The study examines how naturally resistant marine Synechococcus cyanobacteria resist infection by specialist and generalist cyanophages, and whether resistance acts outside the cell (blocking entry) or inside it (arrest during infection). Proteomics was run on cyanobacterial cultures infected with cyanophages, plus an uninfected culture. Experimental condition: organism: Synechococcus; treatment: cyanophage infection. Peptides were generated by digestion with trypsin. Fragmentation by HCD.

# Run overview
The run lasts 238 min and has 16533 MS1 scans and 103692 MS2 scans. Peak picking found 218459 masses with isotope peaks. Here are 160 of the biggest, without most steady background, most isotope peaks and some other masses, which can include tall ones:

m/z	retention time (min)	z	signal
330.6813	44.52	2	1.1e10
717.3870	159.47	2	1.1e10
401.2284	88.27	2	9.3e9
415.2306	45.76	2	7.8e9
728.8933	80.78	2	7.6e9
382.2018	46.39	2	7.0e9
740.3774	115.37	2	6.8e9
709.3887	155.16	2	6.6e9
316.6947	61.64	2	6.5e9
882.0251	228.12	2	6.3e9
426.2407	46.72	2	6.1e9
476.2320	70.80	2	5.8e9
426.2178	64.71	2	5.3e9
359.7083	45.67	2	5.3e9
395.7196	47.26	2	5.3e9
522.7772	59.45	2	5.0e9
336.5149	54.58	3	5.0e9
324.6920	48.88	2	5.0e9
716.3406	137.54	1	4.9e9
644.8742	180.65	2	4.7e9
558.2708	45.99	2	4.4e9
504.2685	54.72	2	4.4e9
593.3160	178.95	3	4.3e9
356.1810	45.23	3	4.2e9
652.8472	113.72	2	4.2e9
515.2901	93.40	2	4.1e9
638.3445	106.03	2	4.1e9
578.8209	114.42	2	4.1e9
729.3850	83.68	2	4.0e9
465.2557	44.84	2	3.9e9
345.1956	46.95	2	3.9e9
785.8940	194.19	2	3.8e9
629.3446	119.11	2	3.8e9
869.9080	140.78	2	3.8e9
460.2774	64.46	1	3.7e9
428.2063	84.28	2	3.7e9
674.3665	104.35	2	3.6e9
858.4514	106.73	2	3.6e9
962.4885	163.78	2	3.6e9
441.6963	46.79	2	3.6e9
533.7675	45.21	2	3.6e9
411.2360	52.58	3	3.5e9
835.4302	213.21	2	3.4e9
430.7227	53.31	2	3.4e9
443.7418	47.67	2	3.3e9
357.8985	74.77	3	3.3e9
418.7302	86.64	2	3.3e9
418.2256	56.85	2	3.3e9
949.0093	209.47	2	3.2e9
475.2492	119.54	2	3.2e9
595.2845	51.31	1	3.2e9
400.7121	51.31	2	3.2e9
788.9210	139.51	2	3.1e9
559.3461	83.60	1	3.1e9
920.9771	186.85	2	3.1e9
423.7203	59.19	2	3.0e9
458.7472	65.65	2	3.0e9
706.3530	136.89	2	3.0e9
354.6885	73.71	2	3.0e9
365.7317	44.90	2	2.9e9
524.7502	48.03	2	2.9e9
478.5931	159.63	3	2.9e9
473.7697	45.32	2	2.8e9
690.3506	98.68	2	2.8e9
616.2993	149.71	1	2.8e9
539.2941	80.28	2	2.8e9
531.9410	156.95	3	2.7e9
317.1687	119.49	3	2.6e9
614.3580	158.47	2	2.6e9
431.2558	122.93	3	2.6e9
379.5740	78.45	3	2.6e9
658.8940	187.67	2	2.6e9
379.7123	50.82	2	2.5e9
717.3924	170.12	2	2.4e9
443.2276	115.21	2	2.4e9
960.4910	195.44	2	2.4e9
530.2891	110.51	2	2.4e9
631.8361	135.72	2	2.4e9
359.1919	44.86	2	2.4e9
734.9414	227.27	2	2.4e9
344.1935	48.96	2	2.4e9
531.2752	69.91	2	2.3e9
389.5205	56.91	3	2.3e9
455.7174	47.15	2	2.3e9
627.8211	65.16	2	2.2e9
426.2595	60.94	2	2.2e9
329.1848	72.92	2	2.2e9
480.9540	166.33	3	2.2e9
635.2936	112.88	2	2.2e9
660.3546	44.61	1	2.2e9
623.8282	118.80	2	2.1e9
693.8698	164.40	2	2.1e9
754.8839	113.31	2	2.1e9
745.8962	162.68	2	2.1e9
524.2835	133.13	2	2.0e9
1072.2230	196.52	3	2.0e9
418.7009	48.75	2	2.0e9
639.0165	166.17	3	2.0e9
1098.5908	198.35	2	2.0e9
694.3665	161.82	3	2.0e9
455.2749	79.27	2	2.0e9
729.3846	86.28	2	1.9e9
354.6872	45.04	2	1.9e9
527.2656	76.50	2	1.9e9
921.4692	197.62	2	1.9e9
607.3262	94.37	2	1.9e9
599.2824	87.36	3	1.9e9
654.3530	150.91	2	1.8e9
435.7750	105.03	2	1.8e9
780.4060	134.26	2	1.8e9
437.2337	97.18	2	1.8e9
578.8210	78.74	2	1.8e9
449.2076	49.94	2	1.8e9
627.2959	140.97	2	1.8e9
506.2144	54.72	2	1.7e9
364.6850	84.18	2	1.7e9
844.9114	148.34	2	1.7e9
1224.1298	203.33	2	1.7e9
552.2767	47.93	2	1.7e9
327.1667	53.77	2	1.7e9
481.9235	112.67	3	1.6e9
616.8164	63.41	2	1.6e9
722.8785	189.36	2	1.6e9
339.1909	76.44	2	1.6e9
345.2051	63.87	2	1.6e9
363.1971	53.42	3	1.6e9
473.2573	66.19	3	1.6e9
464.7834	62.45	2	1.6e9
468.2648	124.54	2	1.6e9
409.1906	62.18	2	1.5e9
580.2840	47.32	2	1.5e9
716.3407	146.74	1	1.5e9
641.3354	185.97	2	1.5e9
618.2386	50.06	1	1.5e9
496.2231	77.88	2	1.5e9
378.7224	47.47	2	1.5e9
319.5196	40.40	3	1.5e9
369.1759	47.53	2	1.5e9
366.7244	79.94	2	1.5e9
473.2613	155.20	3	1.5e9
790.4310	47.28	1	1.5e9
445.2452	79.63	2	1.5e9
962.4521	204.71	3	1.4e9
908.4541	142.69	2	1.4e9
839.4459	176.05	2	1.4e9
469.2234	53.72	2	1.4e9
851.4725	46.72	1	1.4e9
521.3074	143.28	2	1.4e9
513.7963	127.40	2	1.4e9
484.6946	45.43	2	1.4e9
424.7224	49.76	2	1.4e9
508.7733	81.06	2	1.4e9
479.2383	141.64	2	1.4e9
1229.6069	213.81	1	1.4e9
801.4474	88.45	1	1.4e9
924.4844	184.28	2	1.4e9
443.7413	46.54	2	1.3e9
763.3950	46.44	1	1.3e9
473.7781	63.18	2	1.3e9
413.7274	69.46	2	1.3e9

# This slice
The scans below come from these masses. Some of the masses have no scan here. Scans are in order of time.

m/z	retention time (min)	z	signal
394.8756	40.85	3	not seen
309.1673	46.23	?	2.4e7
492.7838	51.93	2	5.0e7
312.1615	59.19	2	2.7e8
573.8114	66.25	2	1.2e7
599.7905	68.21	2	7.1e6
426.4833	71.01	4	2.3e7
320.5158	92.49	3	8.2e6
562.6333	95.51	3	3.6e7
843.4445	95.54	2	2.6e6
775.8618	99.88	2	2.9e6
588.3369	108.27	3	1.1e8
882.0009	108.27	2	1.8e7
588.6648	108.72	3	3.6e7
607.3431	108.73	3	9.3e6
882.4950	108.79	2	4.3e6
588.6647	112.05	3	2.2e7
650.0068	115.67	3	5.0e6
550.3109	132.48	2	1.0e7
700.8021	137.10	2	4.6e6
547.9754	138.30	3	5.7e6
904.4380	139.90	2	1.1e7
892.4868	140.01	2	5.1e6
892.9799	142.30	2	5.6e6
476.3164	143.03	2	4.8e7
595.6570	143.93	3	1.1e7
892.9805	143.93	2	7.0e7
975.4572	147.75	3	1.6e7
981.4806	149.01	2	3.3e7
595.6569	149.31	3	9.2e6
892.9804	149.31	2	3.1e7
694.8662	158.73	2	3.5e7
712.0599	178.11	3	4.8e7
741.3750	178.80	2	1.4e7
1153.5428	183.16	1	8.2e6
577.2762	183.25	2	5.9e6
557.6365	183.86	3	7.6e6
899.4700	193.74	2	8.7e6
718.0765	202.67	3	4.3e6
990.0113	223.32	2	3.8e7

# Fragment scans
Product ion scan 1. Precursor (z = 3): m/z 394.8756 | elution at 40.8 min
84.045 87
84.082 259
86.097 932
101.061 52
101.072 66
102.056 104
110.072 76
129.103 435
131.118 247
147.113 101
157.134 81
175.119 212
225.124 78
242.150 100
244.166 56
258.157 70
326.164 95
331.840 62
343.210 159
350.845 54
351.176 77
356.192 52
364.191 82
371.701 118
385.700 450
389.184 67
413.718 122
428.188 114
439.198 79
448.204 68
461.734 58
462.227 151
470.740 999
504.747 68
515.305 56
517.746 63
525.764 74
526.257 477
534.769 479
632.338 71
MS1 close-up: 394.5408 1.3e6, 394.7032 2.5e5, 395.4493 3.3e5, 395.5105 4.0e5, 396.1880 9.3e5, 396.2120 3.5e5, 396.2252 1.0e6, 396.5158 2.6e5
Peak labels: 175.119: y1 +R, 515.305: y4 +PSR, 258.157: y4++, 413.718: y7++ +SSH, 470.740: y8++ +N, 534.769: y9++ +Q, 242.150: b2 +LQ, 356.192: b3 +N, 461.734: y8-H2O++, 462.227: y8-NH3++, 525.764: y9-H2O++, 526.257: y9-NH3++, 225.124: b2-NH3, 84.045: immonium Q-NH3, 86.097: immonium L/I, 101.072: immonium Q, 110.072: immonium H
Shortlist:
* LQNSSHPSRR as its M+1 isotope	good, 95%

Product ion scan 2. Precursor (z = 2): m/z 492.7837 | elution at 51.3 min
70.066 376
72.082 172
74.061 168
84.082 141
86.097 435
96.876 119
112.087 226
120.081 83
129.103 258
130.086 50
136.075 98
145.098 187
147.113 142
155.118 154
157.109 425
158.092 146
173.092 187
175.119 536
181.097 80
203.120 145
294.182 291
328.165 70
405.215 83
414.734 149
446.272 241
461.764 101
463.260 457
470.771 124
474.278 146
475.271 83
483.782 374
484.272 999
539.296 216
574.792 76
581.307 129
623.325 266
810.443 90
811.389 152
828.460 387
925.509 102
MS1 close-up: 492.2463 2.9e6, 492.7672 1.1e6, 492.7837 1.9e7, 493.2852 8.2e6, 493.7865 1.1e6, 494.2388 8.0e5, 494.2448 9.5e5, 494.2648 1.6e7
Peak labels: 175.119: y1 +R, 446.272: y4 +LGT, 828.460: y8, 414.734: y8++, 539.296: b5, 810.443: b8 +LGT, 157.109: y1-H2O, 158.092: y1-NH3, 483.782: parent-H2O++, 484.272: parent-NH3++, 70.066: immonium P, 72.082: immonium V, 74.061: immonium T, 86.097: immonium L/I, 112.087: immonium R-NH3
Shortlist:
* RPVGELGTR	good, 90%

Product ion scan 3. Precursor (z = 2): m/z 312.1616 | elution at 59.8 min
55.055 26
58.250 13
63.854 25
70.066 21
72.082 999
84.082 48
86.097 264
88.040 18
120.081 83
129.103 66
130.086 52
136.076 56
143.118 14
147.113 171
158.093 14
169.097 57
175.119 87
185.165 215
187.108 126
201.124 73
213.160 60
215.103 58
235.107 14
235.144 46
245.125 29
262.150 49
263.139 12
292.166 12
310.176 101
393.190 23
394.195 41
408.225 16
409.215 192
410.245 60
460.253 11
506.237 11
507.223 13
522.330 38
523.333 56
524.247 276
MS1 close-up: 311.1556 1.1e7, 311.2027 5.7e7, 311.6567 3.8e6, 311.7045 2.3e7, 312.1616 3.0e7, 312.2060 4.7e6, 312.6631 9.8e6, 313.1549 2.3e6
Peak labels: none
Shortlist: unassigned

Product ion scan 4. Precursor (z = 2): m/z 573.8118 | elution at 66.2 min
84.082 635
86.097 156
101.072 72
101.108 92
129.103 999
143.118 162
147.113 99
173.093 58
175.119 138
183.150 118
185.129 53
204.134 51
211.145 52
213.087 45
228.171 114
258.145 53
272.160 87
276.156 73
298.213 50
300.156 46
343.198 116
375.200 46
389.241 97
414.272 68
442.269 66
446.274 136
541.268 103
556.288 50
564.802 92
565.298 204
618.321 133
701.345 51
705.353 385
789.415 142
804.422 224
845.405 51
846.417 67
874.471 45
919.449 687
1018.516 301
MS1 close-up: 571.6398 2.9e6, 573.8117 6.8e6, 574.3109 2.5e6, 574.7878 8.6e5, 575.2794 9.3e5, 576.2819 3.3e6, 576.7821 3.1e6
Peak labels: 175.119: y1 +R, 446.274: y4 +TIG, 618.321: y6 +GD, 705.353: y7 +S, 804.422: y8 +V, 919.449: y9 +D, 1018.516: y10 +V, 228.171: b2 +KV, 343.198: b3 +D, 442.269: b4 +V, 701.345: b7 +SGD, 211.145: b2-NH3, 101.108: a1, 414.272: a4, 564.802: parent-H2O++, 565.298: parent-NH3++, 272.160: internal TIG, 84.082: immonium K-NH3, 86.097: immonium L/I
Shortlist:
* KVDVSGDTIGR	firm, 99%

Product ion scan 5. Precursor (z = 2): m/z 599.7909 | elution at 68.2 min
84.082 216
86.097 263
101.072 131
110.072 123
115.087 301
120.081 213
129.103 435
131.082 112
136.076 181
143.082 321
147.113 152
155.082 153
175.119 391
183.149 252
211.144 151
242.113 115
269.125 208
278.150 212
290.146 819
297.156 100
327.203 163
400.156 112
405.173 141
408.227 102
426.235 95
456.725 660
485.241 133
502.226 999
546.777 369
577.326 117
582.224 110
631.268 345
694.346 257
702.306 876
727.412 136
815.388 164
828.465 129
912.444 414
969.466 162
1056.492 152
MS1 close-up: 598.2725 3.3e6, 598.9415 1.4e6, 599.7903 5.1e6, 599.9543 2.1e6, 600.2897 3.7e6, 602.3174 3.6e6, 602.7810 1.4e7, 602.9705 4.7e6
Peak labels: 175.119: y1 +R, 290.146: y2 +D, 405.173: y3 +N(deam), 502.226: y4 +P, 631.268: y5 +E, 702.306: y6 +A, 815.388: y7 +I, 912.444: y8 +P, 456.725: y8++, 969.466: y9 +G, 485.241: y9++, 1056.492: y10 +S, 143.082: b2 +AA, 269.125: b4-H2O, 115.087: a2, 155.082: internal GP, 183.149: internal PI-CO, 211.144: internal PI, 242.113: internal SGP, 86.097: immonium L/I
Shortlist:
* AASGPIAEPN(deam)DR	firm, 99%

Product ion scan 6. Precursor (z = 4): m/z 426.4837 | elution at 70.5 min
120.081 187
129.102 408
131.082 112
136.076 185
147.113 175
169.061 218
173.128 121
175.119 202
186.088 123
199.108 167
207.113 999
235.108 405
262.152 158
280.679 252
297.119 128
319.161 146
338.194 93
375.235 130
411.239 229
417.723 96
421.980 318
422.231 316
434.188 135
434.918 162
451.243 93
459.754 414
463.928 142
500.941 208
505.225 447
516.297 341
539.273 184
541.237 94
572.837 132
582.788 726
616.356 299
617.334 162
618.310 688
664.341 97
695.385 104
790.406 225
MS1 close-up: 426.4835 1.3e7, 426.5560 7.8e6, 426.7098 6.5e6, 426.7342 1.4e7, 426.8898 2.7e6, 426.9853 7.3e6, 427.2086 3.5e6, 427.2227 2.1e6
Peak labels: 175.119: y1 +R, 280.679: y5++, 338.194: y6++ +D, 790.406: y7 +D, 459.754: y8++ +K, 516.297: y9++ +I, 572.837: y10++ +L, 616.356: y11++ +S, 411.239: y11+++, 434.918: y12+++ +A, 695.385: y13++ +S, 463.928: y13+++, 186.088: b2 +QG, 451.243: y8-NH3++, 169.061: b2-NH3, 297.119: b3-NH3, 541.237: b6-H2O, 421.980: parent-H2O++++, 422.231: parent-NH3++++
Shortlist:
* QGQSASLIKDDGSIKR	firm, 99%

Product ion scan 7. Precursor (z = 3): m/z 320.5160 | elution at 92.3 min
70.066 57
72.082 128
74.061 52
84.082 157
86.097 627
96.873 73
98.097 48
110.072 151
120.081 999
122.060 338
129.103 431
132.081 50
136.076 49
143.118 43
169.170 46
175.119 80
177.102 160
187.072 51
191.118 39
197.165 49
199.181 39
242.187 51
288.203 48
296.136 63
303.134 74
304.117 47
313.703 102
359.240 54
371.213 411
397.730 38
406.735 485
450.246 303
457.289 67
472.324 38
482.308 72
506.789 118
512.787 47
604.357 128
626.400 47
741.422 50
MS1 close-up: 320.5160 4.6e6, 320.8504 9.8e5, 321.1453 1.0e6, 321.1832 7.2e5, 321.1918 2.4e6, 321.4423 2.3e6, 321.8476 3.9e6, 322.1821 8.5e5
Peak labels: none
Shortlist: not identified

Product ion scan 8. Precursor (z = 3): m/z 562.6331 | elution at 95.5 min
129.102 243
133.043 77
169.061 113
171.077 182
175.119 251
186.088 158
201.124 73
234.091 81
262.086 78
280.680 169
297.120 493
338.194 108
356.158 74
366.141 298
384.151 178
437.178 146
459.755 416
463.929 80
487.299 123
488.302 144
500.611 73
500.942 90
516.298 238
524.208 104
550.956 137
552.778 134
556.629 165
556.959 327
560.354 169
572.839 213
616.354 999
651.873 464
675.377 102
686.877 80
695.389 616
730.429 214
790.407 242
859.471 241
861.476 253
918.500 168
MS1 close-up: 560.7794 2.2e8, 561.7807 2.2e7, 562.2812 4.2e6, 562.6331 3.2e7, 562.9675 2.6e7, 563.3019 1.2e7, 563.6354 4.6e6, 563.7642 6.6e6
Against scan 6, the neutral mass is about 17.03 Da lighter. The peaks in common include scan 6's y6++, y7, y8++, y9++, y10++, y11++, y13++ and y13+++. Moved by the same mass: that scan's b2 to 169.061.
Peak labels: 175.119: y1 +R, 560.354: y5, 280.680: y5++, 675.377: y6 +D, 338.194: y6++, 790.407: y7 +D, 918.500: y8 +K, 459.755: y8++, 516.298: y9++ +I, 572.839: y10++ +L, 616.354: y11++ +S, 651.873: y12++ +A, 695.389: y13++ +S, 463.929: y13+++, 169.061: b2 +(pyro)-QG, 297.120: b3 +Q, 384.151: b4 +S, 686.877: y13-NH3++, 366.141: b4-H2O, 437.178: b5-H2O, 524.208: b6-H2O, 356.158: a4, 556.629: parent-H2O+++, 556.959: parent-NH3+++, 186.088: internal GQ, 201.124: internal SL
Shortlist:
* (pyro)-QGQSASLIKDDGSIKR	firm, 99%

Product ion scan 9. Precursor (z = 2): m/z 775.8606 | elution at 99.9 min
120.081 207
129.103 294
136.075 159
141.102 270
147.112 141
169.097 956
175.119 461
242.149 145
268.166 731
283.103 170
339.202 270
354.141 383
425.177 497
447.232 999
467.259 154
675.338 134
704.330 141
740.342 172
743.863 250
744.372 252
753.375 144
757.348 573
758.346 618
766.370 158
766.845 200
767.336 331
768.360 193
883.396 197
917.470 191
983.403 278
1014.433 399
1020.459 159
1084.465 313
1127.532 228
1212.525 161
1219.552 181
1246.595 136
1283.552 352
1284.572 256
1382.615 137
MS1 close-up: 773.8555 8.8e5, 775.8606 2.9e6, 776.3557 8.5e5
Peak labels: 147.112: y1 +K, 767.336: y6, 983.403: y8 +SE, 1084.465: y9 +T, 1212.525: y10 +Q, 1283.552: y11 +A, 1382.615: y12 +V, 169.097: b2 +PA, 268.166: b3 +V, 339.202: b4 +A, 467.259: b5 +Q, 129.103: y1-H2O, 1020.459: y9-CH4SO, 1219.552: y11-CH4SO, 766.370: b8-H2O, 141.102: a2, 743.863: parent-CH4SO++, 766.845: parent-H2O++, 242.149: internal AVA
Shortlist:
* PAVAQTSEWADM(ox)TK	fair, 80%
* PAVAQTSEW(ox)ADMTK	speculative, 20%

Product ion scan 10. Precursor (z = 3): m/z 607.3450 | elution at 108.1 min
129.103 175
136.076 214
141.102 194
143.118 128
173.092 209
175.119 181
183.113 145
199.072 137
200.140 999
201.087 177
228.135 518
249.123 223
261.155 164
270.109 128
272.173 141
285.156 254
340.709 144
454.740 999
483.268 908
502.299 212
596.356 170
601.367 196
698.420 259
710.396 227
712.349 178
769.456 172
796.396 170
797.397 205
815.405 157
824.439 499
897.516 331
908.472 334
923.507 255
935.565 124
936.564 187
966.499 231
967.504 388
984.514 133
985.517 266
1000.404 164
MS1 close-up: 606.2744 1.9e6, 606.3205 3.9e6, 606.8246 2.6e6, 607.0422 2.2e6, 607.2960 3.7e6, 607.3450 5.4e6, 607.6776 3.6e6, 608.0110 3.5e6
Peak labels: 175.119: y1 +R, 272.173: y2 +P, 483.268: y4 +PN, 596.356: y5 +L, 710.396: y6 +N, 824.439: y7 +N, 923.507: y8 +V, 698.420: b7, 769.456: b8 +A, 897.516: b9 +Q, 340.709: b7-H2O++
Shortlist:
* K(cam)VAALTGAQVNNLPNPR	speculative, 15%
* (cam)-KVAALTGAQVNNLPNPR	speculative, 10%

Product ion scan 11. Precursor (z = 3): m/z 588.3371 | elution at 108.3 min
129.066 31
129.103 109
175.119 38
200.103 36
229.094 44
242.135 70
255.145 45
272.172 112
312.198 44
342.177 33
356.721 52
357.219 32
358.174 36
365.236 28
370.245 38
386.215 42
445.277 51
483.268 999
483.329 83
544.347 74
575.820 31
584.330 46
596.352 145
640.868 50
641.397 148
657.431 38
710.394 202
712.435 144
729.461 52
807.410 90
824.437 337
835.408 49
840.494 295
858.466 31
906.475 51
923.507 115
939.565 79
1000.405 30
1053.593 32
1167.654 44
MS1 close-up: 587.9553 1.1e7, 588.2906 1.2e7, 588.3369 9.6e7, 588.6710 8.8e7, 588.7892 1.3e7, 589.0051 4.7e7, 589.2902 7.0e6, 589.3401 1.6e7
Peak labels: 175.119: y1 +R, 272.172: y2 +P, 386.215: y3 +N, 483.268: y4 +P, 242.135: y4++, 596.352: y5 +L, 710.394: y6 +N, 824.437: y7 +N, 923.507: y8 +V, 370.245: b4, 483.329: b5 +L, 641.397: b7 +TG, 712.435: b8 +A, 356.721: b8++, 840.494: b9 +Q, 939.565: b10 +V, 1167.654: b12 +NN, 584.330: b12++, 640.868: b13++ +L, 255.145: y2-NH3, 807.410: y7-NH3, 906.475: y8-NH3, 312.198: b7-H2O++, 575.820: b12-NH3++, 129.066: internal GA, 200.103: internal AQ, 229.094: internal NN, 342.177: internal QVN, 358.174: internal TGAQ
Shortlist:
* KVAALTGAQVNNLPNPR	firm, 99%

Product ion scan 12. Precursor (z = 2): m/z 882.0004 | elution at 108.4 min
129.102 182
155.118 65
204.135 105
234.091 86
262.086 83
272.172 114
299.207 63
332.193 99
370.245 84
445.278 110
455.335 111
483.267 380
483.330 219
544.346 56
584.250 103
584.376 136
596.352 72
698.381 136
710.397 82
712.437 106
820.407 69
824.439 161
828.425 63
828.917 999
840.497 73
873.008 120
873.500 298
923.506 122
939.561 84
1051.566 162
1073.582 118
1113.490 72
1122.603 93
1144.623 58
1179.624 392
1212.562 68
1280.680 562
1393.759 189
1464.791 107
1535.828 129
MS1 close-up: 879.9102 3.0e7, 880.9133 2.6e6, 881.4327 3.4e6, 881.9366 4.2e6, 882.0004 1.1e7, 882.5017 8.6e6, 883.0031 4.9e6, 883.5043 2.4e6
Same neutral mass as scan 11, in a different charge state and at about the same time. Recurring here: scan 11's b9, b10, y2, y4, y5, y6, y7 and y8.
Peak labels: 272.172: y2 +PR, 483.267: y4 +PN, 596.352: y5 +L, 710.397: y6 +N, 824.439: y7 +N, 923.506: y8 +V, 1051.566: y9 +Q, 1122.603: y10 +A, 1179.624: y11 +G, 1280.680: y12 +T, 1393.759: y13 +L, 1464.791: y14 +A, 1535.828: y15 +A, 299.207: b3 +KVA, 370.245: b4 +A, 483.330: b5 +L, 584.376: b6 +T, 712.437: b8 +GA, 840.497: b9 +Q, 939.561: b10 +V, 455.335: a5
Shortlist:
* KVAALTGAQVNNLPNPR	firm, 99%

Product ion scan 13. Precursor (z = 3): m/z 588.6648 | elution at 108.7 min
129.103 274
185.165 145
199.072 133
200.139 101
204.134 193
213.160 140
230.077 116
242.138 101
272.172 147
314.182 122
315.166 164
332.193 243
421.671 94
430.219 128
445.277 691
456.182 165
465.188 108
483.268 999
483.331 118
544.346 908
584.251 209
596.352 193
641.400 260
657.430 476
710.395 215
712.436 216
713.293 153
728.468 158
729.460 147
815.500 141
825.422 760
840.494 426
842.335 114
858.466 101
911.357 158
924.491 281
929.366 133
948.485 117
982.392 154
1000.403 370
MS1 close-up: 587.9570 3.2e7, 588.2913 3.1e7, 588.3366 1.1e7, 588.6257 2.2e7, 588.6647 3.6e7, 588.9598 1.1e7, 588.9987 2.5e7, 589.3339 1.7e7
Against scan 11, this peptide measures about 0.98 Da heavier. Recurring here: that scan's b7, b8, b9, y2, y4, y4++, y5 and y6. Shifted by that mass: that scan's y7 to 825.422, y8 to 924.491.
Peak labels: 272.172: y2 +PR, 483.268: y4 +PN, 242.138: y4++, 596.352: y5 +L, 710.395: y6 +N, 825.422: y7 +N(deam), 924.491: y8 +V, 483.331: b5, 641.400: b7 +TG, 712.436: b8 +A, 840.494: b9 +Q
Shortlist:
* KVAALTGAQVN(deam)NLPNPR	good, 95%

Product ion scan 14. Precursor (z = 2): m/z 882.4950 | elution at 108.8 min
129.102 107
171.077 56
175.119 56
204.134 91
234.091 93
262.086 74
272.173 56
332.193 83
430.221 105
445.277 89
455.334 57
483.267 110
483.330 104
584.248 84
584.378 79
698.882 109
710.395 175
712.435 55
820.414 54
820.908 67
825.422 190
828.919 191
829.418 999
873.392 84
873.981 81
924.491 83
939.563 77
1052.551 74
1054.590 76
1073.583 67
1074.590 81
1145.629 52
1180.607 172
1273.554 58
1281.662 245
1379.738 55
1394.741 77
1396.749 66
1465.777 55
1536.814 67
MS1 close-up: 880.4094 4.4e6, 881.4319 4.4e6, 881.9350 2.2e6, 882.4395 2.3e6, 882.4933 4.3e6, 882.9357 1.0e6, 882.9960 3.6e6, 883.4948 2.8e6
Same neutral mass as scan 13, at another charge and at about the same time. The peaks in common include scan 13's b5, b8, y2, y4, y6, y7 and y8.
Peak labels: 175.119: y1 +R, 272.173: y2 +P, 483.267: y4 +PN, 710.395: y6 +NL, 825.422: y7 +N(deam), 924.491: y8 +V, 1052.551: y9 +Q, 1180.607: y11 +GA, 1281.662: y12 +T, 1394.741: y13 +L, 1465.777: y14 +A, 1536.814: y15 +A, 483.330: b5, 584.378: b6 +T, 712.435: b8 +GA, 939.563: b10 +QV, 1054.590: b11 +N(deam), 455.334: a5, 873.981: parent-NH3++
Shortlist:
* KVAALTGAQVN(deam)NLPNPR	firm, 99%

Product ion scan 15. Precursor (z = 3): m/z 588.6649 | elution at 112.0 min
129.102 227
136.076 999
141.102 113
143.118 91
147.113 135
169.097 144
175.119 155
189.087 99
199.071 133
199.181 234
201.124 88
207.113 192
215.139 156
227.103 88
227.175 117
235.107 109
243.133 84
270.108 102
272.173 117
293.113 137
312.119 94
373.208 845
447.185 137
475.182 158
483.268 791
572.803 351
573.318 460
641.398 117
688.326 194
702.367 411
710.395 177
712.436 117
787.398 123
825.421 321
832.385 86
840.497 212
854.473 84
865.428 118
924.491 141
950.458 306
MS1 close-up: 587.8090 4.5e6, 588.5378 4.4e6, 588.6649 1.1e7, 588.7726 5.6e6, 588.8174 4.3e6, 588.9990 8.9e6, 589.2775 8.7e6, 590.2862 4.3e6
Same precursor as scan 13, but 3 min later. The peaks in common include scan 13's b7, b8, b9, y2, y4, y6, y7 and y8.
Peak labels: 175.119: y1 +R, 272.173: y2 +P, 483.268: y4 +PN, 710.395: y6 +NL, 825.421: y7 +N(deam), 924.491: y8 +V, 641.398: b7, 712.436: b8 +A, 840.497: b9 +Q, 141.102: b3-H2O++
Shortlist:
* KVAALTGAQVN(deam)NLPNPR	firm, 98%

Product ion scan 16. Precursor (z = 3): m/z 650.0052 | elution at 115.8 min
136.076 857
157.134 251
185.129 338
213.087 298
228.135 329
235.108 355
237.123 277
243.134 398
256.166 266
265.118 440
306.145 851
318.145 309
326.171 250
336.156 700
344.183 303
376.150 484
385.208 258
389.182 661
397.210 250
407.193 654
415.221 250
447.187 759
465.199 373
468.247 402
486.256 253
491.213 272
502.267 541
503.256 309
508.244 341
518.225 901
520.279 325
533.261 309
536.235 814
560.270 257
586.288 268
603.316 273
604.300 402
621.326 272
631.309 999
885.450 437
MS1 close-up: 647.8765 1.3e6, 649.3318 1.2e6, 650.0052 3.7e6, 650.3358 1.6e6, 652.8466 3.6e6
Peak labels: 520.279: y4-H2O, 136.076: immonium Y
Shortlist:
* RIYATDHPDQVLVEYK as its M+1 isotope	speculative, 35%

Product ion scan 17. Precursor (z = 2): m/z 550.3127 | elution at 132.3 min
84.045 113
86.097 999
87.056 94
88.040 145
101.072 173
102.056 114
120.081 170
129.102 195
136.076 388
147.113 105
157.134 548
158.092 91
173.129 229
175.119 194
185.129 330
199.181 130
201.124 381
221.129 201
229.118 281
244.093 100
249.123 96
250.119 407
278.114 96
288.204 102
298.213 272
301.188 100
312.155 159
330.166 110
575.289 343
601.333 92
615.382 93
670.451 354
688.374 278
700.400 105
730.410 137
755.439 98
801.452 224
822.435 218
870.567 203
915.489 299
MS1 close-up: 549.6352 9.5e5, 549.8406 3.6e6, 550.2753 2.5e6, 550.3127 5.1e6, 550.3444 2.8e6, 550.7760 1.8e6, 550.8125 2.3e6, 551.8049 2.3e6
Peak labels: 175.119: y1 +R, 288.204: y2 +I, 615.382: y5 +VDL, 730.410: y6 +D, 801.452: y7 +A, 915.489: y8 +N, 185.129: b2 +AI, 158.092: y1-NH3, 157.134: a2, 86.097: immonium L/I, 87.056: immonium N, 88.040: immonium D
Shortlist:
* AINADVDLIR	firm, 99%

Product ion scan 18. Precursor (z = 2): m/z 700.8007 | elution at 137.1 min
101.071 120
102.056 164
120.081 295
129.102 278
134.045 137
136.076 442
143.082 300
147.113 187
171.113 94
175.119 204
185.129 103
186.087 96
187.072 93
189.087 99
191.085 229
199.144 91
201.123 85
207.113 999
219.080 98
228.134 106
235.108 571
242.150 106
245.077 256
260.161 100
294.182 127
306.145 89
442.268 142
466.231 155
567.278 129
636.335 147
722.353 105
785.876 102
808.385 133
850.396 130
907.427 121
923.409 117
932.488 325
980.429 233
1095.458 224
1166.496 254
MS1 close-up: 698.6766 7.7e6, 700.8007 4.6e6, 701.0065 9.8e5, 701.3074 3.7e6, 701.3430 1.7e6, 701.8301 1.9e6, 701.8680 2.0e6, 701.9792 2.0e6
Peak labels: 147.113: y1 +K, 294.182: y2 +F, 466.231: y4 +GD, 636.335: y6 +GI, 808.385: y8 +GD, 923.409: y9 +N(deam), 980.429: y10 +G, 1095.458: y11 +D, 1166.496: y12 +A, 235.108: b2 +SF, 306.145: b3 +A, 129.102: y1-H2O, 207.113: a2, 171.113: internal GI, 187.072: internal AD, 228.134: internal GIG, 120.081: immonium F
Shortlist:
* SFADGN(deam)GDGIGDFK	firm, 99%

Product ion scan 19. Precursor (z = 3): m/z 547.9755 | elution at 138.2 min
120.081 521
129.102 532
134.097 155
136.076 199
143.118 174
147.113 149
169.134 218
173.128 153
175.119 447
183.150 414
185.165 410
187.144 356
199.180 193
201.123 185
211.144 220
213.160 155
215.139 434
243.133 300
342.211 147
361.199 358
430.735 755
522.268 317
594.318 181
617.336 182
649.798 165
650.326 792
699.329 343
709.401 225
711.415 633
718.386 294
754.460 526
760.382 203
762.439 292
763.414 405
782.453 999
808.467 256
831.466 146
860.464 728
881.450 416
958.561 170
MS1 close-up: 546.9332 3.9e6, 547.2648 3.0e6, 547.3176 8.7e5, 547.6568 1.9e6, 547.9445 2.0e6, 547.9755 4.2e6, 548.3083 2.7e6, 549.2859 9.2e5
Peak labels: 175.119: y1 +R, 522.268: y4 +EAF, 650.326: y5 +Q, 763.414: y6 +L, 860.464: y7 +P, 430.735: y7++, 711.415: b7, 782.453: b8 +A, 754.460: a8, 183.150: internal PL-CO, 211.144: internal PL, 120.081: immonium F
Shortlist:
* LREAIAGAPLQEAFR	good, 90%

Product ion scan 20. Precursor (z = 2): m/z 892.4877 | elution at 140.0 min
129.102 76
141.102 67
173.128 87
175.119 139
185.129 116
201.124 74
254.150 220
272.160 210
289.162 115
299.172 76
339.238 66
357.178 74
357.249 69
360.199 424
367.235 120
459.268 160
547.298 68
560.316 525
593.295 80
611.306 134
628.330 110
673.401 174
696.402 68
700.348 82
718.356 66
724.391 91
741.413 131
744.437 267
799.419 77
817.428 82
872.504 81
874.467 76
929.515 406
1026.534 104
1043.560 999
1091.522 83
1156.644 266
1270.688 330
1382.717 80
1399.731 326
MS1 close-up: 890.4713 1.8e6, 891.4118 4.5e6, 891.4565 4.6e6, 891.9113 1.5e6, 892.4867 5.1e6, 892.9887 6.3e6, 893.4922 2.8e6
Peak labels: 175.119: y1 +R, 289.162: y2 +N, 360.199: y3 +A, 459.268: y4 +V, 560.316: y5 +T, 673.401: y6 +I, 744.437: y7 +A, 929.515: y9 +GQ, 1043.560: y10 +N, 1156.644: y11 +I, 1270.688: y12 +N, 1399.731: y13 +E, 185.129: b2 +LA, 272.160: b3 +S, 628.330: b6 +IEN, 741.413: b7 +I, 1026.534: y10-NH3, 254.150: b3-H2O, 367.235: b4-H2O, 611.306: b6-NH3, 724.391: b7-NH3, 173.128: internal SI-CO, 201.124: internal SI, 357.178: internal IEN
Shortlist:
* LASIENINGQAITVANR	firm, 99%

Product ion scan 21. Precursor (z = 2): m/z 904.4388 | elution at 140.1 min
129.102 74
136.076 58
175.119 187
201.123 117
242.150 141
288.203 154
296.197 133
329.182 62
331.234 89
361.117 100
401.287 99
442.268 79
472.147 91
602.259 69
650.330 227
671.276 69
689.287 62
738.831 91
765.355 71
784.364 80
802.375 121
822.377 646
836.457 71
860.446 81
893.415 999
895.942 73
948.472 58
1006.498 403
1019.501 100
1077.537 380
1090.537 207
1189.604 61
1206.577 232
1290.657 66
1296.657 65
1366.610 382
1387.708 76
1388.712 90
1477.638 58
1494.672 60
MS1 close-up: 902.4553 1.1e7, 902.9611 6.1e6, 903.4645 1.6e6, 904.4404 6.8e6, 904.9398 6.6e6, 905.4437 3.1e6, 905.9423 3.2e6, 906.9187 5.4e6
Peak labels: 175.119: y1 +R, 288.203: y2 +I, 650.330: y5 +TC(cam)T, 765.355: y6 +D, 822.377: y7 +G, 893.415: y8 +A, 1006.498: y9 +I, 1077.537: y10 +A, 1206.577: y11 +E, 1366.610: y12 +C(cam), 1494.672: y13 +Q, 201.123: b2 +LS, 442.268: b4 +LQ, 802.375: b7 +C(cam)EA, 1477.638: y13-NH3, 738.831: y13-H2O++, 296.197: b3-H2O, 784.364: b7-H2O, 242.150: internal LQ, 329.182: internal SLQ, 361.117: internal C(cam)EA
Shortlist:
* LSLQC(cam)EAIAGDTC(cam)TIR	firm, 99%

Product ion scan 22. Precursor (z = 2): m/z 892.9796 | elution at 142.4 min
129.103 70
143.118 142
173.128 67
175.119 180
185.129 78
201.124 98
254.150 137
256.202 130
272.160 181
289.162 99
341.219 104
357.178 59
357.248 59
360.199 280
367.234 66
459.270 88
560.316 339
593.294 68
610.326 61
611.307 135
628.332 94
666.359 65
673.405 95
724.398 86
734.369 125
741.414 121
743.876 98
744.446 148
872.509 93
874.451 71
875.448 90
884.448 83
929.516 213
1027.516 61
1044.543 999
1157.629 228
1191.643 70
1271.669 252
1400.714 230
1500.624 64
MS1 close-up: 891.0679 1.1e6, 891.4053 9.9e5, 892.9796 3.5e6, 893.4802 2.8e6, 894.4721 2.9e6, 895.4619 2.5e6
Relative to scan 20, this peptide measures about 0.98 Da heavier. Shared peaks include scan 20's y1, y2, y3, y4, y5, y6, y7 and y9. Shifted by that mass: scan 20's y10 to 1044.543, y11 to 1157.629, y12 to 1271.669, y13 to 1400.714.
Peak labels: 175.119: y1 +R, 289.162: y2 +N, 360.199: y3 +A, 459.270: y4 +V, 560.316: y5 +T, 673.405: y6 +I, 744.446: y7 +A, 929.516: y9 +GQ, 1044.543: y10 +N(deam), 1157.629: y11 +I, 1271.669: y12 +N, 1400.714: y13 +E, 185.129: b2 +LA, 272.160: b3 +S, 628.332: b6 +IEN, 741.414: b7 +I, 1027.516: y10-NH3, 254.150: b3-H2O, 367.234: b4-H2O, 610.326: b6-H2O, 611.307: b6-NH3, 173.128: internal SI-CO, 201.124: internal SI, 357.178: internal IEN
Shortlist:
* LASIENIN(deam)GQAITVANR	firm, 99%

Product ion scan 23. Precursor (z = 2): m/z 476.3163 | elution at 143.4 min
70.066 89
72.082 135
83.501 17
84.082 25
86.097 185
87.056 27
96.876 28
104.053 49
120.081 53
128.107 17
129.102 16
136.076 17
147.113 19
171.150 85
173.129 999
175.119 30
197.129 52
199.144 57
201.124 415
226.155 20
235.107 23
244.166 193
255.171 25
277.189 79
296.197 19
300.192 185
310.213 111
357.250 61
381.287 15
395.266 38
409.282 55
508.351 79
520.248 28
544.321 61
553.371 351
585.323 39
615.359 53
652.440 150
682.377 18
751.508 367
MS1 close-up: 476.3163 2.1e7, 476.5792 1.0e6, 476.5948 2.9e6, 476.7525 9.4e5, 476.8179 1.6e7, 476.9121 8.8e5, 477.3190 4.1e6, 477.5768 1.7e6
Peak labels: 147.113: y1 +K, 244.166: y2 +P, 357.250: y3 +L, 553.371: y5 +PV, 277.189: y5++, 652.440: y6 +V, 751.508: y7 +V, 201.124: b2 +SI, 300.192: b3 +V, 129.102: y1-H2O, 226.155: y2-H2O, 173.129: a2, 171.150: internal VV-CO, 197.129: internal VP, 199.144: internal VV, 296.197: internal VVP, 310.213: internal PVL, 395.266: internal VVPV, 409.282: internal IVVP, 70.066: immonium P, 72.082: immonium V, 84.082: immonium K-NH3, 86.097: immonium L/I
Shortlist:
* SIVVPVLPK	firm, 99%

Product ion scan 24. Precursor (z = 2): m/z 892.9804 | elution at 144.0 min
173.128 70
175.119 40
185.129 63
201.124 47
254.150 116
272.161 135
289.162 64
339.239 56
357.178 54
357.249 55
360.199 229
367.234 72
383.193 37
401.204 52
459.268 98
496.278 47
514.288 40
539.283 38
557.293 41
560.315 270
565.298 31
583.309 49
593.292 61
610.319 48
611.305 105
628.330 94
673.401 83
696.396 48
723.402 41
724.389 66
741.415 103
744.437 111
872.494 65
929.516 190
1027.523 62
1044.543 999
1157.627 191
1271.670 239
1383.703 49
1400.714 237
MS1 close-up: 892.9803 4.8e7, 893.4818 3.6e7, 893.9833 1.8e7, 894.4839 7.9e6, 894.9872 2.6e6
Same precursor as scan 22, but 2 min later. Shared peaks include that scan's y5, y6, y7, y9, y10, y11, y12 and y13.
Peak labels: 175.119: y1 +R, 289.162: y2 +N, 360.199: y3 +A, 459.268: y4 +V, 560.315: y5 +T, 673.401: y6 +I, 744.437: y7 +A, 872.494: y8 +Q, 929.516: y9 +G, 1044.543: y10 +N(deam), 1157.627: y11 +I, 1271.670: y12 +N, 1400.714: y13 +E, 185.129: b2 +LA, 272.161: b3 +S, 514.288: b5 +IE, 628.330: b6 +N, 741.415: b7 +I, 1027.523: y10-NH3, 254.150: b3-H2O, 367.234: b4-H2O, 496.278: b5-H2O, 610.319: b6-H2O, 611.305: b6-NH3, 723.402: b7-H2O, 724.389: b7-NH3, 173.128: internal SI-CO, 201.124: internal SI, 357.178: internal IEN, 401.204: internal ASIE
Shortlist:
* LASIENIN(deam)GQAITVANR	firm, 99%

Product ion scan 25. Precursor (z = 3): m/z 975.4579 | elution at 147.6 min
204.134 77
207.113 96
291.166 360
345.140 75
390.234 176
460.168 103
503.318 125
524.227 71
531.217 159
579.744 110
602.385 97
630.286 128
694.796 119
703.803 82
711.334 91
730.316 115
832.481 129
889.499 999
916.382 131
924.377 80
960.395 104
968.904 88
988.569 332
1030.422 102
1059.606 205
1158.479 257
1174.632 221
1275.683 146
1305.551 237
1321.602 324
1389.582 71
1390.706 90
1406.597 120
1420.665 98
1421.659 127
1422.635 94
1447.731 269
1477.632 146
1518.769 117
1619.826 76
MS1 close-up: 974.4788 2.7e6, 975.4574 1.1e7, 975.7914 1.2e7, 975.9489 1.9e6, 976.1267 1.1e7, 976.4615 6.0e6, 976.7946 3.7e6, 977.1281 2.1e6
Peak labels: 204.134: y2 +GK, 291.166: y3 +S, 390.234: y4 +V, 503.318: y5 +L, 602.385: y6 +V, 832.481: y8 +TE, 889.499: y9 +G, 988.569: y10 +V, 1059.606: y11 +A, 1174.632: y12 +D, 1275.683: y13 +T, 1390.706: y14 +D, 1447.731: y15 +G, 1518.769: y16 +A, 1619.826: y17 +T, 730.316: b6, 916.382: b8 +GE, 1030.422: b9 +N, 1158.479: b10 +Q, 579.744: b10++, 1305.551: b11 +F, 1406.597: b12 +T, 703.803: b12++, 1477.632: b13 +A, 968.904: b18++, 1389.582: b12-NH3, 694.796: b12-H2O++, 924.377: b17-H2O++, 960.395: b18-NH3++, 207.113: a2, 345.140: internal TAGD
Shortlist:
* SFEQTHGENQFTAGDTDAVGTEVLVSGK	firm, 99%

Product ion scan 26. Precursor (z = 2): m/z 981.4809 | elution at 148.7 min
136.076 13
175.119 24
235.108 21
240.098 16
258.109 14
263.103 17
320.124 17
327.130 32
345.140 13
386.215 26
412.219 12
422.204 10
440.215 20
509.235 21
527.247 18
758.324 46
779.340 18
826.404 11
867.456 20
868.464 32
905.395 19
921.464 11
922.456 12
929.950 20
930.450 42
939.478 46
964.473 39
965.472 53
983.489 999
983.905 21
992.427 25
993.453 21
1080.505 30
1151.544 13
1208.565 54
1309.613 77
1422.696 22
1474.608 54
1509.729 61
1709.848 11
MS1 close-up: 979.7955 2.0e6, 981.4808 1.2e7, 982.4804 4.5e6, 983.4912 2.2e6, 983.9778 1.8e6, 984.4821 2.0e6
Peak labels: none
Shortlist: unknown

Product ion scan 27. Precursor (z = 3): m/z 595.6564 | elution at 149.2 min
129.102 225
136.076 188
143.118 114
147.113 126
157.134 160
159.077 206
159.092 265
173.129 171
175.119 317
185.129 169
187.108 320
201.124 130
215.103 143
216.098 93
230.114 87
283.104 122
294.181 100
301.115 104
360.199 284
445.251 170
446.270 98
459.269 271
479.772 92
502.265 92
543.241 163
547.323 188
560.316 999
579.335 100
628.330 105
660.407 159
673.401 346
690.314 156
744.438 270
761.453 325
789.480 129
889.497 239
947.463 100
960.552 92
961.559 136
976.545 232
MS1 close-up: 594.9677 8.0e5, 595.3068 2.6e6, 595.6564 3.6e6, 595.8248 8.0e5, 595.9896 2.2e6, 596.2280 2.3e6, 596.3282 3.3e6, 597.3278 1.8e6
Same neutral mass as scan 24, in a different charge state, but 5 min later. Recurring here: scan 24's b2, b6, y1, y3, y4, y5, y6 and y7.
Peak labels: 175.119: y1 +R, 360.199: y3 +AN, 459.269: y4 +V, 560.316: y5 +T, 673.401: y6 +I, 744.438: y7 +A, 185.129: b2 +LA, 628.330: b6, 157.134: a2, 301.115: internal N(deam)GQ
Shortlist:
* LASIENIN(deam)GQAITVANR	good, 90%

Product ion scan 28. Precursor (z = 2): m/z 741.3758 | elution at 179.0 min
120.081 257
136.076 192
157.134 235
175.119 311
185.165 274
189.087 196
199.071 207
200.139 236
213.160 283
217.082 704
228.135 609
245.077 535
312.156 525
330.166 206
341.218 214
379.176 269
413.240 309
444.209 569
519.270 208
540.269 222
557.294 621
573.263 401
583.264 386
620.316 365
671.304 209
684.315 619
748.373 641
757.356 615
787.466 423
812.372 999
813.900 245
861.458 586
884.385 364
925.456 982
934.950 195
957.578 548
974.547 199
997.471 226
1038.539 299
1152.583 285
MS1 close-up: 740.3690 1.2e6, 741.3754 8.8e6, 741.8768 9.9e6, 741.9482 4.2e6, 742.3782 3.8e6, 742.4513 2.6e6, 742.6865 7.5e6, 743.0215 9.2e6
Peak labels: 175.119: y1 +R, 379.176: y3 +GM(ox), 583.264: y5 +GF, 684.315: y6 +T, 812.372: y7 +Q, 925.456: y8 +L, 1038.539: y9 +L, 1152.583: y10 +N, 217.082: b2 +DT, 330.166: b3 +L, 444.209: b4 +N, 557.294: b5 +L, 519.270: y5-CH4SO, 620.316: y6-CH4SO, 748.373: y7-CH4SO, 861.458: y8-CH4SO, 974.547: y9-CH4SO, 199.071: b2-H2O, 312.156: b3-H2O, 540.269: b5-NH3, 189.087: a2, 200.139: internal LN-CO, 228.135: internal LN, 341.218: internal LNL, 120.081: immonium F
Shortlist:
* DTLNLLQTGFGM(ox)R	firm, 99%

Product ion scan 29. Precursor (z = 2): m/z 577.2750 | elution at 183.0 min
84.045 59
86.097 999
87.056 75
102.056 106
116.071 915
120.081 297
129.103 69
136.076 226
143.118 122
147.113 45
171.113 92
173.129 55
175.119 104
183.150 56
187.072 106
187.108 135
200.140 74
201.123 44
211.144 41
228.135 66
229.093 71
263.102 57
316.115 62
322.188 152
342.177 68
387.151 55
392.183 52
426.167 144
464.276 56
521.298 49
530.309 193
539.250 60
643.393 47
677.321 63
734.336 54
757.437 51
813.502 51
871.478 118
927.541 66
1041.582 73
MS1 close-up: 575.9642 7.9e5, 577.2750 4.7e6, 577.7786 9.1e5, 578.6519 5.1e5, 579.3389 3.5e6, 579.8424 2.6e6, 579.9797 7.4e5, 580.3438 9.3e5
Peak labels: 116.071: y1 +P, 187.108: y2 +A, 263.102: b2 +FD, 426.167: b3 +Y, 539.250: b4 +L, 143.118: internal LG-CO, 171.113: internal LG, 187.072: internal GE, 316.115: internal GEE, 387.151: internal GEEA, 392.183: internal DYL, 84.045: immonium E-H2O, 86.097: immonium L/I, 102.056: immonium E, 120.081: immonium F, 136.076: immonium Y
Shortlist:
* FDYLLGEEAP	firm, 99%

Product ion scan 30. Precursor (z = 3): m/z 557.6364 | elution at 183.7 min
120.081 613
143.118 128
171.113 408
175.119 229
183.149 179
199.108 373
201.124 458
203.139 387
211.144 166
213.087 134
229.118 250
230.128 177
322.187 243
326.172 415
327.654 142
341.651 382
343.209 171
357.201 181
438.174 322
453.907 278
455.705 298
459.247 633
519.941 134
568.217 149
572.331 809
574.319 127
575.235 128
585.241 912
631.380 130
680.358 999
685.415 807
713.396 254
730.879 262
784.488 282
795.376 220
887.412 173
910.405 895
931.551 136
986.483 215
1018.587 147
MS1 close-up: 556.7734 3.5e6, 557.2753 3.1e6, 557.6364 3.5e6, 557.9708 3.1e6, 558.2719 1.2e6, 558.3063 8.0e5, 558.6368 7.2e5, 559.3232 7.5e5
Peak labels: 175.119: y1 +R, 322.187: y2 +F, 459.247: y3 +H, 230.128: y3++, 572.331: y4 +I, 685.415: y5 +I, 343.209: y5++, 784.488: y6 +V, 931.551: y7 +F, 1018.587: y8 +S, 574.319: y9++ +E, 680.358: y11++ +PD, 453.907: y11+++, 730.879: y12++ +T, 519.941: y13+++ +P, 211.144: b2 +IP, 887.412: b8, 986.483: b9 +V, 183.149: a2, 171.113: internal PT-CO, 199.108: internal PT, 213.087: internal PD, 120.081: immonium F
Shortlist:
* IPTPDESFVIIHFR	firm, 99%

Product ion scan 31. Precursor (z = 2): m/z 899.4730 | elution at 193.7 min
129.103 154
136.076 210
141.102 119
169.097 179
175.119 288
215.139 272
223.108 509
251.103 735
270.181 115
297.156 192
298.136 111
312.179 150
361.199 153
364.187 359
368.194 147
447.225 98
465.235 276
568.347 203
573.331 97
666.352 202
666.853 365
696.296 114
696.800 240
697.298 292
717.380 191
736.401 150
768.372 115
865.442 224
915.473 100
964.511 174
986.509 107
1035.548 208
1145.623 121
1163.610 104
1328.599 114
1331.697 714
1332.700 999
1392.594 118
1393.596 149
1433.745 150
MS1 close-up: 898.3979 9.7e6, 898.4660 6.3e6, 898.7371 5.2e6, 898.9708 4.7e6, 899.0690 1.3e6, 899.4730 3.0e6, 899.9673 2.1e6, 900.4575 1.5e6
Peak labels: 175.119: y1 +R, 568.347: b5
Shortlist:
* LQGLRIFC(cam)EHRDPR as its M+1 isotope	tentative, 55%

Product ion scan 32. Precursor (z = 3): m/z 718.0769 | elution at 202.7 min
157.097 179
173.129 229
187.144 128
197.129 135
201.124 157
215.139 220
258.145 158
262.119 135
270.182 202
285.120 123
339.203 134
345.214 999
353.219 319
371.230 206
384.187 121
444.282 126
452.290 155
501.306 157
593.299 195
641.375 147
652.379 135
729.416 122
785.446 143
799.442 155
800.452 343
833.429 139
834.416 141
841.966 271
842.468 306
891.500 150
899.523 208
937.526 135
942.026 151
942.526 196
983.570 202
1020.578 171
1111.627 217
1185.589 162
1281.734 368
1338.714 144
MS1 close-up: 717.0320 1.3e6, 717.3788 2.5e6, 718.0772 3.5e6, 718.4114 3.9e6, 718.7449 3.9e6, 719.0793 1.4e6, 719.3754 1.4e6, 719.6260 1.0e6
Peak labels: 345.214: y3 +PTK, 444.282: y4 +V, 652.379: y6 +HA, 799.442: y7 +F, 983.570: y9 +AL, 1111.627: y10 +Q, 1281.734: y12 +GL, 641.375: y12++, 841.966: y16++, 891.500: y17++ +V, 942.026: y18++ +T, 157.097: b2 +GV, 270.182: b3 +I, 371.230: b4 +T, 353.219: b4-H2O, 452.290: b5-H2O, 173.129: internal TV-CO, 187.144: internal IT-CO, 197.129: internal VP, 201.124: internal TV, 215.139: internal IT, 258.145: internal TVG, 842.468: y16++ M+1, 942.526: y18++ M+1
Shortlist:
* GVITVNSTVGLQALFHAVPTK	firm, 99%

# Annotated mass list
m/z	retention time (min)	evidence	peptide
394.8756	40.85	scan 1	LQNSSHPSRR as its M+1 isotope
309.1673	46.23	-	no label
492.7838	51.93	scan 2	RPVGELGTR
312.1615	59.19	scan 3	no label
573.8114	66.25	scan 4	KVDVSGDTIGR
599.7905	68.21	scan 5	AASGPIAEPN(deam)DR
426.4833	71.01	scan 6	QGQSASLIKDDGSIKR
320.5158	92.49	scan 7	no label
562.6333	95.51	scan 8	(pyro)-QGQSASLIKDDGSIKR
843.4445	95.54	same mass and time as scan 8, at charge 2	(pyro)-QGQSASLIKDDGSIKR
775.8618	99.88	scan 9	PAVAQTSEWADM(ox)TK (site uncertain)
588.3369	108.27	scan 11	KVAALTGAQVNNLPNPR
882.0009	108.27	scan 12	KVAALTGAQVNNLPNPR
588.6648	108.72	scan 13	KVAALTGAQVN(deam)NLPNPR
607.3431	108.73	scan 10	K(cam)VAALTGAQVNNLPNPR (only a guess)
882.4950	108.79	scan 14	KVAALTGAQVN(deam)NLPNPR
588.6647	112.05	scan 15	KVAALTGAQVN(deam)NLPNPR
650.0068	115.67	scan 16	RIYATDHPDQVLVEYK as its M+1 isotope (only a guess)
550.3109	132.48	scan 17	AINADVDLIR
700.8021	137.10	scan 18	SFADGN(deam)GDGIGDFK
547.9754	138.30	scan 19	LREAIAGAPLQEAFR
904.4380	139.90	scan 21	LSLQC(cam)EAIAGDTC(cam)TIR
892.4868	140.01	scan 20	LASIENINGQAITVANR
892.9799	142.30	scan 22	LASIENIN(deam)GQAITVANR
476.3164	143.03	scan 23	SIVVPVLPK
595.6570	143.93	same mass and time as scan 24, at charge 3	LASIENIN(deam)GQAITVANR
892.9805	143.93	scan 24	LASIENIN(deam)GQAITVANR
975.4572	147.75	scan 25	SFEQTHGENQFTAGDTDAVGTEVLVSGK
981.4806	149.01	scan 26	no label
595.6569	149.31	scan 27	LASIENIN(deam)GQAITVANR
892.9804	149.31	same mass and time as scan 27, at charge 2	LASIENIN(deam)GQAITVANR
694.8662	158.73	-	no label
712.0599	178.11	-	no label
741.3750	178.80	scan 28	DTLNLLQTGFGM(ox)R
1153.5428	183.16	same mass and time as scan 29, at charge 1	FDYLLGEEAP
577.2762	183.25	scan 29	FDYLLGEEAP
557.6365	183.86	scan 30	IPTPDESFVIIHFR
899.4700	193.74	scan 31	LQGLRIFC(cam)EHRDPR as its M+1 isotope (uncertain)
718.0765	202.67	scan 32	GVITVNSTVGLQALFHAVPTK
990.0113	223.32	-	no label